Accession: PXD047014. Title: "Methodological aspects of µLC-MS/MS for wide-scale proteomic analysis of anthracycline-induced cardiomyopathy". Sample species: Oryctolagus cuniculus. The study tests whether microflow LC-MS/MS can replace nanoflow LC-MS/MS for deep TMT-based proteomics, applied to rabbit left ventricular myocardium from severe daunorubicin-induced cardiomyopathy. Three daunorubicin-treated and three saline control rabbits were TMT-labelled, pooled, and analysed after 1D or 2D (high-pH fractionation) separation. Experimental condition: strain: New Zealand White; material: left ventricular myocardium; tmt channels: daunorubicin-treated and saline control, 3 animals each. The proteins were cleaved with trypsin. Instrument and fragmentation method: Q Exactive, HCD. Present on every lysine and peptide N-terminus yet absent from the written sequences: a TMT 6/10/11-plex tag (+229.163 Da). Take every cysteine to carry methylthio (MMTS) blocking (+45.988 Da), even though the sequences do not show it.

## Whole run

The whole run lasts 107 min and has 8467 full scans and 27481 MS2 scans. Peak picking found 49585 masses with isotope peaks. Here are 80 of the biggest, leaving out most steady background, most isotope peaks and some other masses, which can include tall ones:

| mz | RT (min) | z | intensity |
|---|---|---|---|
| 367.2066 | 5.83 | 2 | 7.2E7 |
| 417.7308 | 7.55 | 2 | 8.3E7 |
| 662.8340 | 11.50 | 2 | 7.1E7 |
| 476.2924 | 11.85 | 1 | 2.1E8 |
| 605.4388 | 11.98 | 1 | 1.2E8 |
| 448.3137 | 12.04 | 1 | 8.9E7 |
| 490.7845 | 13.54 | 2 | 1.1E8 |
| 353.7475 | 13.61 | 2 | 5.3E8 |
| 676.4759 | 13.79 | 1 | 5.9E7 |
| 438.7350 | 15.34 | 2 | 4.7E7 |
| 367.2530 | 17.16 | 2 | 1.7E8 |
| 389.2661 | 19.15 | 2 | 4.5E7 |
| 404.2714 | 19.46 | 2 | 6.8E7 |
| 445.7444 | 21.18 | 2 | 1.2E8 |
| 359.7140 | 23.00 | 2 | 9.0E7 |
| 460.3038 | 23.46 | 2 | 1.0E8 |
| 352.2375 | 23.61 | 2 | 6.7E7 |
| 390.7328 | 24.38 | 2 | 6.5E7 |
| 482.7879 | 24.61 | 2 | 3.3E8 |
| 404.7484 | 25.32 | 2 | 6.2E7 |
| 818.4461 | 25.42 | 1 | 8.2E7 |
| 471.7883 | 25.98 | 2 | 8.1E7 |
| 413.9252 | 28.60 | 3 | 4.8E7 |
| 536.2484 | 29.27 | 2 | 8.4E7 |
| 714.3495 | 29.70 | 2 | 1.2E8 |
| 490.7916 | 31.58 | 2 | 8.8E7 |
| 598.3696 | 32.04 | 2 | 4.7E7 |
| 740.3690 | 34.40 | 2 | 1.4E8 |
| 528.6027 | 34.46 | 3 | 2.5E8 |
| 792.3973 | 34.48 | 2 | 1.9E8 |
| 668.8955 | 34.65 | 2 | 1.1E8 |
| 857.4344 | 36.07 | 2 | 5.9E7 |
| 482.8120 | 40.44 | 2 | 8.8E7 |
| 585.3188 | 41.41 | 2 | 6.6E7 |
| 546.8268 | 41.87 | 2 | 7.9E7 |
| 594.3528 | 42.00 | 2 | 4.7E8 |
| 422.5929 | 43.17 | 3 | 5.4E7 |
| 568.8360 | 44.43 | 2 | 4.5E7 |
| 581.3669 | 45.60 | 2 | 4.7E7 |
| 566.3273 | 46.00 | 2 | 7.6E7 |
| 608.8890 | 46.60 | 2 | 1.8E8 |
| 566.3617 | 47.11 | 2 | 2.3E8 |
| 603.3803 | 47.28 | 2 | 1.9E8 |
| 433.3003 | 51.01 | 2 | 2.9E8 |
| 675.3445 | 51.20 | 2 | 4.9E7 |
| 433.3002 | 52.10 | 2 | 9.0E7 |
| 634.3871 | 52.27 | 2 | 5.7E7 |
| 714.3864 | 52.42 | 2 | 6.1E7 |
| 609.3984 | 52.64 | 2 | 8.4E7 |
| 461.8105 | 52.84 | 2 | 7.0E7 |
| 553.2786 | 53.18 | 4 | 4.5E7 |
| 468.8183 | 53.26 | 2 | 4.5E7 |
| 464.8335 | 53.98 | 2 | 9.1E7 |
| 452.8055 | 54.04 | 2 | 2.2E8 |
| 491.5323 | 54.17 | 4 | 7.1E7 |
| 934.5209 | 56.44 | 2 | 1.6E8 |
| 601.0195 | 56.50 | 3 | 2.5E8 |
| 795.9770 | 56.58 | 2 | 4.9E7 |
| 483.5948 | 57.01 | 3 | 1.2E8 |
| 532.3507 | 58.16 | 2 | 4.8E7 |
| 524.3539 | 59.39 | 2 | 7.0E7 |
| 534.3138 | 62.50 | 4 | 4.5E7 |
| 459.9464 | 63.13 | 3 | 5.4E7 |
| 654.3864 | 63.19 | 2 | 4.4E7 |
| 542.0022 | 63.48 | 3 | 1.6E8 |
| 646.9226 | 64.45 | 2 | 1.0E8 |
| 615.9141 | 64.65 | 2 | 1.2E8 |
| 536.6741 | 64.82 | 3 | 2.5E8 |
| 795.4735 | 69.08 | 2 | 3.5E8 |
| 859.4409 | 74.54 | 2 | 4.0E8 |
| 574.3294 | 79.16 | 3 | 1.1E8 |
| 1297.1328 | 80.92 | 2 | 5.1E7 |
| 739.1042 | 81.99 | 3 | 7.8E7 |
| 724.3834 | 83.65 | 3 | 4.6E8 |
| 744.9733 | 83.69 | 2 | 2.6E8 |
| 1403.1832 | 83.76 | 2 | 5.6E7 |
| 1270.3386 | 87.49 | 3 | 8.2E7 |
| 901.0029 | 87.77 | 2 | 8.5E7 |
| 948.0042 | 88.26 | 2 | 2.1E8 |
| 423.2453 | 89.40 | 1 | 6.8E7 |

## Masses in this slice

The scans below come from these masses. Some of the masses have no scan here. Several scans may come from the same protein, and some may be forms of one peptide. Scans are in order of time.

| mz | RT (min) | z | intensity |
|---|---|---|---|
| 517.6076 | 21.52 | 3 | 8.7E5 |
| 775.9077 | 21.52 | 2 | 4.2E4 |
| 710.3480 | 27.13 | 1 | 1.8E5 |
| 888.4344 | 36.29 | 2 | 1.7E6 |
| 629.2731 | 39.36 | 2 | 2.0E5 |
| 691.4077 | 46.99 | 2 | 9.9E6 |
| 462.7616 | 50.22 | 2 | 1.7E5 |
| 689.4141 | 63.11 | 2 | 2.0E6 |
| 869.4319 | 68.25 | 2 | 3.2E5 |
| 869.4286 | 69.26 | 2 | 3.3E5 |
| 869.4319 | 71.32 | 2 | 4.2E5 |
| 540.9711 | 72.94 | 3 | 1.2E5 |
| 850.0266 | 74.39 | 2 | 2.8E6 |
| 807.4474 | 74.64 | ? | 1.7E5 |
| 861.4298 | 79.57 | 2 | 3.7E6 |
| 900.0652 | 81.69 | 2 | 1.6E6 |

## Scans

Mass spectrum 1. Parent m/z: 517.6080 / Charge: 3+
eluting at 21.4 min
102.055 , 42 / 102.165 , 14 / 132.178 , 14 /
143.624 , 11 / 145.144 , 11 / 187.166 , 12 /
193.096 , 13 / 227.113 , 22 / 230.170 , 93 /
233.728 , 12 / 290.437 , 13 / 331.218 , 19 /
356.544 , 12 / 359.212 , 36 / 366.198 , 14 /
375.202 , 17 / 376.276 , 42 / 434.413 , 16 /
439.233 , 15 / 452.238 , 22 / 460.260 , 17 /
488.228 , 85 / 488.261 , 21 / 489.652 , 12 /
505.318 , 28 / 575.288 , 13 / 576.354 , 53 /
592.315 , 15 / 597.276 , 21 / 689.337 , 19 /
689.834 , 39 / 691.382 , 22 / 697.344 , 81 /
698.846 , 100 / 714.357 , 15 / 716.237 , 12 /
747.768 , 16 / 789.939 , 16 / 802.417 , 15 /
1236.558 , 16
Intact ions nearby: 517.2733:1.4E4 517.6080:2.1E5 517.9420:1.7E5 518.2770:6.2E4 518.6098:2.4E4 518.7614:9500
Annotation: 376.276: y1 +K, 505.318: y2 +E, 576.354: y3 +A, 691.382: y4 +D, 359.212: b1 +E, 575.288: b3 +ES, 366.198: b4^2 +R, 488.228: b6^2 +ED, 802.417: y5-H2O, 714.357: b4-NH3, 331.218: a1, 460.260: a2, 102.055: immonium E, 230.170: whole tag
Match: EESREDAEK (0.99)
From: Erythrocyte membrane protein band 4.1 like 3 (EPB41L3, A0A5F9DBM6)

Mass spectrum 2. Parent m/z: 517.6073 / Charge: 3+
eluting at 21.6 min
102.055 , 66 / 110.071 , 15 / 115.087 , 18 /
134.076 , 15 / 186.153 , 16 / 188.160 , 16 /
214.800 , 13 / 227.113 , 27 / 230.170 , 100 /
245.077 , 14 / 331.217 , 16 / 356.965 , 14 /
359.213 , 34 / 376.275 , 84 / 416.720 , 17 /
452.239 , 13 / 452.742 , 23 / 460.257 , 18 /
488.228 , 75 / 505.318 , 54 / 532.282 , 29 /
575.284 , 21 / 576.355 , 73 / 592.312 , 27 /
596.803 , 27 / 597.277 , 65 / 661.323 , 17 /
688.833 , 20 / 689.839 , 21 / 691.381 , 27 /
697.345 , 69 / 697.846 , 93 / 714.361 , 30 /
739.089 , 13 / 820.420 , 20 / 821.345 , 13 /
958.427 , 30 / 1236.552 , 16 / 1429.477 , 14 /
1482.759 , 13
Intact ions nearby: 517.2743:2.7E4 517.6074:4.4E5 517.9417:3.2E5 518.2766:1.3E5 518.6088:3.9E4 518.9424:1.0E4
The same precursor as scan 1 and at about the same time. Shared peaks include scan 1's b1, b3, b6^2, y1, y2, y3 and y4.
Annotation: 376.275: y1 +K, 505.318: y2 +E, 576.355: y3 +A, 691.381: y4 +D, 820.420: y5 +E, 532.282: y7^2 +SR, 596.803: y8^2 +E, 359.213: b1 +E, 575.284: b3 +ES, 488.228: b6^2 +RED, 714.361: b4-NH3, 958.427: b6-NH3, 331.217: a1, 460.257: a2, 245.077: internal ED, 102.055: immonium E, 230.170: whole tag
Match: EESREDAEK (0.99)
From: Erythrocyte membrane protein band 4.1 like 3 (EPB41L3, A0A5F9DBM6)

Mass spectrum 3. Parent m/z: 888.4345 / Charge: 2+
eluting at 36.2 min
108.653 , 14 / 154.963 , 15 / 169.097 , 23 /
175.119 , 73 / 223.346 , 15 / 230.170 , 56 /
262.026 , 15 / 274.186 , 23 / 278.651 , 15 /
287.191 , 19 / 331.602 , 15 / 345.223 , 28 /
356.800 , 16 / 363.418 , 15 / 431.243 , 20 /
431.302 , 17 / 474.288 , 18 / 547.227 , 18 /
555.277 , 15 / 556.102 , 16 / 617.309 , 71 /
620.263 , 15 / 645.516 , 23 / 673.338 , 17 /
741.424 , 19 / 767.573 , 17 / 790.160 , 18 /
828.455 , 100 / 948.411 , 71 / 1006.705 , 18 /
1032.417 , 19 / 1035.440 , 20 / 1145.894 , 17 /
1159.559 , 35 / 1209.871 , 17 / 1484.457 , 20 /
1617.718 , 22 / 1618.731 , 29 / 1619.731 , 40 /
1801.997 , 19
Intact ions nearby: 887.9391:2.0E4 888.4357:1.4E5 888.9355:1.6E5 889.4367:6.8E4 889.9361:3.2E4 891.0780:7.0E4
Annotation: 175.119: y1 +R, 274.186: y2 +V, 345.223: y3 +A, 741.424: y7, 828.455: y8 +S, 1159.559: y11 +SED, 287.191: b1 +G, 431.243: b3 +SG, 617.309: b5 +AD, 948.411: b8 +SED, 1035.440: b9 +S, 169.097: internal PA, 230.170: whole tag
Match: GSGADSEDSPAVEAVR (0.99)
From: Delta-aminolevulinic acid dehydratase (ALAD, G1U6B2)

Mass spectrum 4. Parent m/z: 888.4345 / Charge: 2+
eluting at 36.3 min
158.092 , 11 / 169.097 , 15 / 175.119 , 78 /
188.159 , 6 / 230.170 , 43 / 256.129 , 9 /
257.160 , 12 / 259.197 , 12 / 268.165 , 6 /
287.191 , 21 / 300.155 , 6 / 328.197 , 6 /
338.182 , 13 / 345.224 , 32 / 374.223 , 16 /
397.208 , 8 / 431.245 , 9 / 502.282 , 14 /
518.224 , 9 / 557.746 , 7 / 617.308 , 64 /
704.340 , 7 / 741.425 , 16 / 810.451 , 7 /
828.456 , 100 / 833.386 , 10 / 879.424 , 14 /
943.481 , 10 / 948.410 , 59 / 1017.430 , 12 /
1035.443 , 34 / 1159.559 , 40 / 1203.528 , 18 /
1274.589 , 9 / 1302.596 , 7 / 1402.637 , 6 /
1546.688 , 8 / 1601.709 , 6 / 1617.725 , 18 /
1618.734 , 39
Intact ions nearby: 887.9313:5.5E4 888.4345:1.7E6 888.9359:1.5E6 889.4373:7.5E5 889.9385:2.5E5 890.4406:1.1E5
Same precursor as scan 3 and at about the same time. Recurring here: that scan's b5, b8, b9, y1, y3, y7, y8 and y11.
Annotation: 175.119: y1 +R, 345.224: y3 +AV, 741.425: y7, 828.456: y8 +S, 943.481: y9 +D, 1159.559: y11 +SE, 1274.589: y12 +D, 1402.637: y14 +GA, 287.191: b1 +G, 374.223: b2 +S, 431.245: b3 +G, 502.282: b4 +A, 617.308: b5 +D, 704.340: b6 +S, 833.386: b7 +E, 948.410: b8 +D, 1035.443: b9 +S, 1203.528: b11 +PA, 1302.596: b12 +V, 158.092: y1-NH3, 257.160: y2-NH3, 328.197: y3-NH3, 810.451: y8-H2O, 1017.430: b9-H2O, 259.197: a1, 879.424: parent-H2O^2, 169.097: internal PA, 256.129: internal SPA, 268.165: internal PAV, 300.155: internal AVE, 397.208: internal PAVE, 230.170: whole tag
Match: GSGADSEDSPAVEAVR (0.99)
From: Delta-aminolevulinic acid dehydratase (ALAD, G1U6B2)

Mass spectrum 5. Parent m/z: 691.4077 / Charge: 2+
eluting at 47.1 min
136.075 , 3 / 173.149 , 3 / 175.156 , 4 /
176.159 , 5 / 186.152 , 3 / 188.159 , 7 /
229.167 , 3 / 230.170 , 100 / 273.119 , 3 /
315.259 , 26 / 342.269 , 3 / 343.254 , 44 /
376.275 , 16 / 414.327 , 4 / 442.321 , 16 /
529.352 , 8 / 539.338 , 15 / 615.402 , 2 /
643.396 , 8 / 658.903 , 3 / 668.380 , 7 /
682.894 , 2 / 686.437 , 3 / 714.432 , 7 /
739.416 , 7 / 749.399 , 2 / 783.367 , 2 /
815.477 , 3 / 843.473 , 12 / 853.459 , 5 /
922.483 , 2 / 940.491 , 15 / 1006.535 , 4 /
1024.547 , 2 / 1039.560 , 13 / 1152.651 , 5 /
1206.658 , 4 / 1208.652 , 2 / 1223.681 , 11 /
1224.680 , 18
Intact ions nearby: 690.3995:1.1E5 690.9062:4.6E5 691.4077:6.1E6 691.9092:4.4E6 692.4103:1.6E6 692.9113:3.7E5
Annotation: 376.275: y1 +K, 539.338: y2 +Y, 668.380: y3 +E, 739.416: y4 +A, 853.459: y5 +N, 940.491: y6 +S, 1039.560: y7 +V, 343.254: b1 +I, 442.321: b2 +V, 529.352: b3 +S, 643.396: b4 +N, 714.432: b5 +A, 843.473: b6 +E, 1006.535: b7 +Y, 922.483: y6-H2O, 315.259: a1, 414.327: a2, 615.402: a4, 686.437: a5, 815.477: a6, 682.894: parent-NH3^2, 273.119: internal SNA, 136.075: immonium Y, 230.170: whole tag
Match: IVSNAEYK (0.99)
From: Nebulette (NEBL, A0A5F9DFW8)

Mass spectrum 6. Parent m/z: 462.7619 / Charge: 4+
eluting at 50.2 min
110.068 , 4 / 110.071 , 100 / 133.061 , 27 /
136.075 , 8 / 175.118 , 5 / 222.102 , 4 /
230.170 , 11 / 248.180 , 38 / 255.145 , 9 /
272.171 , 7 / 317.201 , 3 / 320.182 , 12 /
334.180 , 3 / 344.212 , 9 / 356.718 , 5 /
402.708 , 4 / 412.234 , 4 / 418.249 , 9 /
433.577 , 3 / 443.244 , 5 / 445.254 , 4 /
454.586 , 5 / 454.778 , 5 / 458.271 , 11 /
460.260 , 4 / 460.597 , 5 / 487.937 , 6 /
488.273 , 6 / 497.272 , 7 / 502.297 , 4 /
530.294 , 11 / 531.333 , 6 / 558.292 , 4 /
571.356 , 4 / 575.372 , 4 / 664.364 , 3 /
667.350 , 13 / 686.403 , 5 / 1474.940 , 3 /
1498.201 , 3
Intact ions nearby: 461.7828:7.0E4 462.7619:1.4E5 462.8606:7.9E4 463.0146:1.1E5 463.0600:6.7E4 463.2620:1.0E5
Annotation: no ion series assigned
Match: not identified

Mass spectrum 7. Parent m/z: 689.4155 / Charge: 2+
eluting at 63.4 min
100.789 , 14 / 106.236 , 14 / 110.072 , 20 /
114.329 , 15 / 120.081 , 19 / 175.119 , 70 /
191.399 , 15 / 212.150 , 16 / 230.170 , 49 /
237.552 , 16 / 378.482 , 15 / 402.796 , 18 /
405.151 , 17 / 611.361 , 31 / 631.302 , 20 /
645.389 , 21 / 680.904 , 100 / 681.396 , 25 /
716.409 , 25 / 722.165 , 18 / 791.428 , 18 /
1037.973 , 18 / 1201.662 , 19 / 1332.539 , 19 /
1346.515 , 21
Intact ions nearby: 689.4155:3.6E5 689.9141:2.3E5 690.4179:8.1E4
Annotation: no ion series assigned
Match: no reliable match

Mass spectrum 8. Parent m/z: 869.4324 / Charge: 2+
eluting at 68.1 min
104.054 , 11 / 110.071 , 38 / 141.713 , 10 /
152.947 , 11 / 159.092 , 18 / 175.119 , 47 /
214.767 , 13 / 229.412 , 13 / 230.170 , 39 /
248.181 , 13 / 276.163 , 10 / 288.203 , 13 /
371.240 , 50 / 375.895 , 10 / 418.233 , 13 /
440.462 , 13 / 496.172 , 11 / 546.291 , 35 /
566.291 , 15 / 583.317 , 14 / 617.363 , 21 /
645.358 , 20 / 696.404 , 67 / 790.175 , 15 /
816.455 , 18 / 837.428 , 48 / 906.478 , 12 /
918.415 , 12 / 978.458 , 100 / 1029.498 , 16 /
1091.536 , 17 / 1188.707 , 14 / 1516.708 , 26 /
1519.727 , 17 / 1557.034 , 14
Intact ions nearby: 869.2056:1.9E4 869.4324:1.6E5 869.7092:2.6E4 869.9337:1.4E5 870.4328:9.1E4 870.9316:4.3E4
Annotation: 175.119: y1 +R, 288.203: y2 +L, 418.233: b2 +GM, 546.291: b3 +Q, 645.358: b4 +V, 978.458: b7 +SMD, 1091.536: b8 +I, 371.240: y3-CH4SO, 583.317: y5-CH4SO, 696.404: y6-CH4SO, 1029.498: y9-CH4SO, 617.363: a4, 837.428: parent-CH4SO^2, 104.054: immonium M, 230.170: whole tag
Match: GMQVSMDIPDM[+15.9949]LR (0.99)
From: Nebulette (NEBL, A0A5F9DFW8)

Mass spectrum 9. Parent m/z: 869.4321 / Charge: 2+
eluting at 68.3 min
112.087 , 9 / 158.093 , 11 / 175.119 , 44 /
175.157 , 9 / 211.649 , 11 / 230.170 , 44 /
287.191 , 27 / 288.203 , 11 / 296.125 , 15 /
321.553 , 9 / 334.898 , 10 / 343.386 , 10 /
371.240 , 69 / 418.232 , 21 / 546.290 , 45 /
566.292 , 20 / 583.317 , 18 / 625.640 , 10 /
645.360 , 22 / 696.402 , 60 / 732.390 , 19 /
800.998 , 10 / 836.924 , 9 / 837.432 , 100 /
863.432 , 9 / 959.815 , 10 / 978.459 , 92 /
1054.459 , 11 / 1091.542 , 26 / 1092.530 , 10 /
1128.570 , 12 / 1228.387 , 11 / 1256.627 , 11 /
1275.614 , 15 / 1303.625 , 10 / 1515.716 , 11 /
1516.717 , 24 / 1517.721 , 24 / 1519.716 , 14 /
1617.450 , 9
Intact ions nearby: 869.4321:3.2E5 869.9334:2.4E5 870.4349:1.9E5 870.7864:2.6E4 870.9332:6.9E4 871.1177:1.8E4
Same precursor as scan 8 and at about the same time. The peaks in common include that scan's b2, b3, b4, b7, b8, y1 and y2.
Annotation: 175.119: y1 +R, 288.203: y2 +L, 287.191: b1 +G, 418.232: b2 +M, 546.290: b3 +Q, 645.360: b4 +V, 732.390: b5 +S, 863.432: b6 +M, 978.459: b7 +D, 1091.542: b8 +I, 1303.625: b10 +PD, 158.093: y1-NH3, 371.240: y3-CH4SO, 583.317: y5-CH4SO, 696.402: y6-CH4SO, 1128.570: y10-CH4SO, 1256.627: y11-CH4SO, 837.432: parent-CH4SO^2, 112.087: immonium R-NH3, 230.170: whole tag
Match: GMQVSMDIPDM[+15.9949]LR (0.99)
From: Nebulette (NEBL, A0A5F9DFW8)

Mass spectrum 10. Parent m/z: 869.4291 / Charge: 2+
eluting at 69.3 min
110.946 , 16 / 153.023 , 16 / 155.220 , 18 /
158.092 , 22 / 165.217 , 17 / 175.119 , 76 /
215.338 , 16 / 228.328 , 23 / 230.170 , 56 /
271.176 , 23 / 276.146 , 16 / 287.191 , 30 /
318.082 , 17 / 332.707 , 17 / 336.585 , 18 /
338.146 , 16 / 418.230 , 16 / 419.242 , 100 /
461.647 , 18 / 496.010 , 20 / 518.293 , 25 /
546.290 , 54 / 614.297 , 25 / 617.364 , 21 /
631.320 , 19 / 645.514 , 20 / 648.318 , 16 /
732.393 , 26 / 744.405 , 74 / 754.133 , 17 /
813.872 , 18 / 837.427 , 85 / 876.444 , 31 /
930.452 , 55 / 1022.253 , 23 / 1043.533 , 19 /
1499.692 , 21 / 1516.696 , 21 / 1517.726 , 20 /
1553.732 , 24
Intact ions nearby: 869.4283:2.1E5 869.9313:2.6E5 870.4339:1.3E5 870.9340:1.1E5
The same precursor as scan 9. A modification may sit on another residue here, which would move the fragments between the two sites. The peaks in common include scan 9's b1, b2, b3, b5 and y1.
Annotation: 175.119: y1 +R, 419.242: y3 +ML, 631.320: y5 +PD, 744.405: y6 +I, 287.191: b1 +G, 418.230: b2 +M, 546.290: b3 +Q, 732.393: b5 +VS, 158.092: y1-NH3, 271.176: y2-NH3, 614.297: y5-NH3, 930.452: b7-CH4SO, 1043.533: b8-CH4SO, 518.293: a3, 837.427: parent-CH4SO^2, 230.170: whole tag
Match: GMQVSM[+15.9949]DIPDMLR (0.99)
From: Nebulette (NEBL, A0A5F9DFW8)

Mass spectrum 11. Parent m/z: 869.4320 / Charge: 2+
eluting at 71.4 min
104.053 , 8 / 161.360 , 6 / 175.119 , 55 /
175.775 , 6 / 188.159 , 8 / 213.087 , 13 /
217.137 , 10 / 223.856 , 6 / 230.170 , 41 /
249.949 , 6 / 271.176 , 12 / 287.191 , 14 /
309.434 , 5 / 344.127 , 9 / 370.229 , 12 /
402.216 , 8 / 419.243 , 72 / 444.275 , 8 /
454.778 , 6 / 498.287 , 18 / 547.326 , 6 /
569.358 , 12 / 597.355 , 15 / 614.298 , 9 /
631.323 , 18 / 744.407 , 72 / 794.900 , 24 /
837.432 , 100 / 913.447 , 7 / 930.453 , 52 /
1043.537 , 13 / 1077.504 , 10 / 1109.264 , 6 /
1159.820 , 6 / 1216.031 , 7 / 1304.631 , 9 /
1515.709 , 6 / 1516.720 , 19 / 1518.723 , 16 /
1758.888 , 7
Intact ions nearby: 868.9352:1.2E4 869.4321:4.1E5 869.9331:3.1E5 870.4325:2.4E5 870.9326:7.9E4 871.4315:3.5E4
Same precursor as scan 10, but 2 min later. A modification may sit on another residue here, which would move the fragments between the two sites. Recurring here: that scan's b1, y1, y3, y5 and y6.
Annotation: 175.119: y1 +R, 419.243: y3 +ML, 631.323: y5 +PD, 744.407: y6 +I, 1077.504: y9 +SMD, 1304.631: y11 +QV, 287.191: b1 +G, 271.176: y2-NH3, 402.216: y3-NH3, 614.298: y5-NH3, 370.229: b2-CH4SO, 498.287: b3-CH4SO, 597.355: b4-CH4SO, 930.453: b7-CH4SO, 1043.537: b8-CH4SO, 837.432: parent-CH4SO^2, 344.127: internal PDM, 104.053: immonium M, 230.170: whole tag
Match: GM[+15.9949]QVSMDIPDMLR (0.99)
From: Nebulette (NEBL, A0A5F9DFW8)

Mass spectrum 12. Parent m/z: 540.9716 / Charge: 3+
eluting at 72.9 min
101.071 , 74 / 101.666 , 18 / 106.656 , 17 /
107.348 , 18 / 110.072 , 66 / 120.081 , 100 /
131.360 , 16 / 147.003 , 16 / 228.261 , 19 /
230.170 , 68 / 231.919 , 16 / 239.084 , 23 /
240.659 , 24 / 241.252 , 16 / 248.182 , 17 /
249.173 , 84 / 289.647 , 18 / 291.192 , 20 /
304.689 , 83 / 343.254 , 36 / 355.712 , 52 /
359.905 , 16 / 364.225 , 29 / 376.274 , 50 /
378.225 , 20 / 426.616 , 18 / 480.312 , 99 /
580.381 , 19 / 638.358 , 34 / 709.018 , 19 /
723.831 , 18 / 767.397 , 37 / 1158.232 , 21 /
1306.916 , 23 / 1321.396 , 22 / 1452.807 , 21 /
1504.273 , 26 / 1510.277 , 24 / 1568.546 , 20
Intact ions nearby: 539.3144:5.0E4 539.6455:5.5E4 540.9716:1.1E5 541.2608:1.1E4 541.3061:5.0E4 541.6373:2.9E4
Annotation: 376.274: y1 +K, 638.358: y3 +CL, 767.397: y4 +E, 343.254: b1 +I, 480.312: b2 +H, 240.659: b2^2, 304.689: b3^2 +Q, 378.225: b4^2 +F, 580.381: a3, 101.071: immonium Q, 110.072: immonium H, 120.081: immonium F, 230.170: whole tag
Match: IHQFVECLK (0.99)
From: Monoacylglycerol lipase ABHD6 (ABHD6, G1SE63)

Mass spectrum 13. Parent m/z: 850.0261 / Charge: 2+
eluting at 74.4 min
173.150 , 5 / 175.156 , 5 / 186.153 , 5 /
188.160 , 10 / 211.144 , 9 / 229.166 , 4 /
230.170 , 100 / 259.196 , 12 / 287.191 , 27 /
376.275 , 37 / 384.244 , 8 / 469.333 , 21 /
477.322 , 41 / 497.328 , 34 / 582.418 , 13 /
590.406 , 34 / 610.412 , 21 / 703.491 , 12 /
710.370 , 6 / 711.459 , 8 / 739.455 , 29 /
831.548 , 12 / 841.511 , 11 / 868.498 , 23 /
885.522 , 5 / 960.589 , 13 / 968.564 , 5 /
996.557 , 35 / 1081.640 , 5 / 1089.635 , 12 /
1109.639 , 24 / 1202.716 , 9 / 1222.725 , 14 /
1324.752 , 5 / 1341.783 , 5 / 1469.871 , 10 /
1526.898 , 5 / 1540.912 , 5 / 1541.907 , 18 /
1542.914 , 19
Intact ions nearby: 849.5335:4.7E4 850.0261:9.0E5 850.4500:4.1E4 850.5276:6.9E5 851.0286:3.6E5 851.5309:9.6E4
Annotation: 376.275: y1 +K, 477.322: y2 +T, 590.406: y3 +L, 703.491: y4 +I, 831.548: y5 +Q, 960.589: y6 +E, 1089.635: y7 +E, 1202.716: y8 +L, 287.191: b1 +G, 384.244: b2 +P, 497.328: b3 +L, 610.412: b4 +L, 739.455: b5 +E, 868.498: b6 +E, 996.557: b7 +Q, 1109.639: b8 +I, 1222.725: b9 +L, 259.196: a1, 469.333: a3, 582.418: a4, 711.459: a5, 968.564: a7, 1081.640: a8, 841.511: parent-NH3^2, 211.144: internal PL, 710.370: internal PLLEEQ, 230.170: whole tag
Match: GPLLEEQILTK (0.99)
From: Family with sequence similarity 98 member B (FAM98B, G1SG42)

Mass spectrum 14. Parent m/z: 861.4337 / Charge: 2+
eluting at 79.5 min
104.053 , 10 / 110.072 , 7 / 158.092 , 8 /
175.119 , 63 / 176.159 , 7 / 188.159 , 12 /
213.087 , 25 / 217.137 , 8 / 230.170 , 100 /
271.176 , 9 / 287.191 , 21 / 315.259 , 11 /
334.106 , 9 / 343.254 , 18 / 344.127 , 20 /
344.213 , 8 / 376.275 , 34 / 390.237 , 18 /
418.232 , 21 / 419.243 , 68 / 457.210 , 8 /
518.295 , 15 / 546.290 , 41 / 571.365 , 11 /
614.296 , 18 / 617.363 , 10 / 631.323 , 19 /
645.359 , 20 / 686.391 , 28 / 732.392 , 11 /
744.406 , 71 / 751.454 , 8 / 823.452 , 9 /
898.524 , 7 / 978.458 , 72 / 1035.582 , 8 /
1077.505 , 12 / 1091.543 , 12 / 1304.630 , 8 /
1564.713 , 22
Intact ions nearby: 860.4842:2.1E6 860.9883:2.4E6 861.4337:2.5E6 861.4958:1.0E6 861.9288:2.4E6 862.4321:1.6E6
Relative to scan 10, this peptide measures about 15.99 Da lighter. Recurring here: that scan's b1, b2, b3, b5, y1, y3, y5 and y6.
Annotation: 175.119: y1 +R, 419.243: y3 +ML, 631.323: y5 +PD, 744.406: y6 +I, 1077.505: y9 +SMD, 1304.630: y11 +QV, 287.191: b1 +G, 418.232: b2 +M, 546.290: b3 +Q, 645.359: b4 +V, 732.392: b5 +S, 978.458: b7 +MD, 1091.543: b8 +I, 158.092: y1-NH3, 271.176: y2-NH3, 614.296: y5-NH3, 390.237: a2, 518.295: a3, 617.363: a4, 213.087: internal PD, 334.106: internal SMD, 344.127: internal PDM, 457.210: internal MDIP, 104.053: immonium M, 230.170: whole tag
Match: GMQVSMDIPDMLR (0.99)
From: Nebulette (NEBL, A0A5F9DFW8)

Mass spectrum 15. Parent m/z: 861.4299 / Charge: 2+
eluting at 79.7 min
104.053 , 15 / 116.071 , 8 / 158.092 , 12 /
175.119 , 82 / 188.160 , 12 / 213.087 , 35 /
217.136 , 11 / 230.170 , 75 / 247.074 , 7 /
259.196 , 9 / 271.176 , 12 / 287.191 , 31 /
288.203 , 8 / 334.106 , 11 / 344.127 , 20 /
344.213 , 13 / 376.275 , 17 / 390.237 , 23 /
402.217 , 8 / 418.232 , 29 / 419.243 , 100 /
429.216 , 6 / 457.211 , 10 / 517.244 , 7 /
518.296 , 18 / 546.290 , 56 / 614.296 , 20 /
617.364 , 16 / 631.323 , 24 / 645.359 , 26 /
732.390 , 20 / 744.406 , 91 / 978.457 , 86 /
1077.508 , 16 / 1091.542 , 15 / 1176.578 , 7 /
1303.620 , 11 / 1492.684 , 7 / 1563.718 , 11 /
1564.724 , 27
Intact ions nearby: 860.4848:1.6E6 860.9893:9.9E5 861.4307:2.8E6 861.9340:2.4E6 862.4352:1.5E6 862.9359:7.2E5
Same precursor as scan 14 and at about the same time. Recurring here: scan 14's b5, b7, b8, y1, y3, y5, y6 and y9.
Annotation: 175.119: y1 +R, 288.203: y2 +L, 419.243: y3 +M, 631.323: y5 +PD, 744.406: y6 +I, 1077.508: y9 +SMD, 1176.578: y10 +V, 287.191: b1 +G, 418.232: b2 +M, 546.290: b3 +Q, 645.359: b4 +V, 732.390: b5 +S, 978.457: b7 +MD, 1091.542: b8 +I, 1303.620: b10 +PD, 158.092: y1-NH3, 271.176: y2-NH3, 402.217: y3-NH3, 517.244: y4-NH3, 614.296: y5-NH3, 259.196: a1, 390.237: a2, 518.296: a3, 617.364: a4, 213.087: internal PD, 247.074: internal MD, 334.106: internal SMD, 344.127: internal PDM, 457.211: internal MDIP, 104.053: immonium M, 230.170: whole tag
Match: GMQVSMDIPDMLR (0.99)
From: Nebulette (NEBL, A0A5F9DFW8)

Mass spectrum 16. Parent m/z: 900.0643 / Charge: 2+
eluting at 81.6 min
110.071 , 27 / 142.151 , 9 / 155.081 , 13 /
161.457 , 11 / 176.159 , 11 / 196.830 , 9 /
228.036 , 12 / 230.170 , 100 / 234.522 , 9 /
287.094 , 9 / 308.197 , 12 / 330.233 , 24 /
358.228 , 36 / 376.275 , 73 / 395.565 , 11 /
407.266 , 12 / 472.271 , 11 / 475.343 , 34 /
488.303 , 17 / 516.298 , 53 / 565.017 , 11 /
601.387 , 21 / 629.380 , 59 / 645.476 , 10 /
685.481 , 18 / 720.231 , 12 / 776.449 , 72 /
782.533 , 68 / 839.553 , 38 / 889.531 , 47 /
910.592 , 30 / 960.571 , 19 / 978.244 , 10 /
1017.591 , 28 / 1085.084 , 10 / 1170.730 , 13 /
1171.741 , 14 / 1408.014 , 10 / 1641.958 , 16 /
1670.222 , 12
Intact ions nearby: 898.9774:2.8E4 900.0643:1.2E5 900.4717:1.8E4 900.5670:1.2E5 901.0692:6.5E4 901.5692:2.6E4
Annotation: 376.275: y1 +K, 475.343: y2 +V, 685.481: y4 +PL, 782.533: y5 +P, 839.553: y6 +G, 910.592: y7 +A, 358.228: b1 +Q, 516.298: b3 +GT, 629.380: b4 +I, 776.449: b5 +F, 889.531: b6 +L, 960.571: b7 +A, 1017.591: b8 +G, 330.233: a1, 488.303: a3, 601.387: a4, 155.081: internal GP, 308.197: internal PPL, 407.266: internal PPLV, 230.170: whole tag
Match: QGTIFLAGPPLVK (0.99)
From: Methylcrotonoyl-CoA carboxylase beta chain, mitochondrial (MCCC2, G1SXQ1)

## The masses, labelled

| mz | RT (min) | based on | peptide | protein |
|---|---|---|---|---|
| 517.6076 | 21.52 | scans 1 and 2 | EESREDAEK | EPB41L3 |
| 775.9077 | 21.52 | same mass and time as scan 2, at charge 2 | EESREDAEK | EPB41L3 |
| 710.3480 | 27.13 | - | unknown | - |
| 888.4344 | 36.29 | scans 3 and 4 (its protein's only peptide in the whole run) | GSGADSEDSPAVEAVR | ALAD (rests on one peptide) |
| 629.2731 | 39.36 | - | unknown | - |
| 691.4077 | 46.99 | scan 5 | IVSNAEYK | NEBL |
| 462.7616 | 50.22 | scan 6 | unknown | - |
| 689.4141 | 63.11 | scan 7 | unknown | - |
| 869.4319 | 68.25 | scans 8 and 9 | GMQVSMDIPDM[+15.9949]LR | NEBL |
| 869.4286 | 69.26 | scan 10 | GMQVSM[+15.9949]DIPDMLR | NEBL |
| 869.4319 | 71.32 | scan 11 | GM[+15.9949]QVSMDIPDMLR | NEBL |
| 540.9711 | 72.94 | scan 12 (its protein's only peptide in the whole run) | IHQFVECLK | ABHD6 (rests on one peptide) |
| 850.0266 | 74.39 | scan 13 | GPLLEEQILTK | FAM98B |
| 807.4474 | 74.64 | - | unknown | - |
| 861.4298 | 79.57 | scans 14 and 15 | GMQVSMDIPDMLR | NEBL |
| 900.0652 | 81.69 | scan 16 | QGTIFLAGPPLVK | MCCC2 |

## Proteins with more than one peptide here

- Scans 5, 8, 9, 10, 11, 14 and 15: 2 peptides of Nebulette (NEBL, A0A5F9DFW8). These scans cover residues 191-198 and 535-547 of its 1014 residues.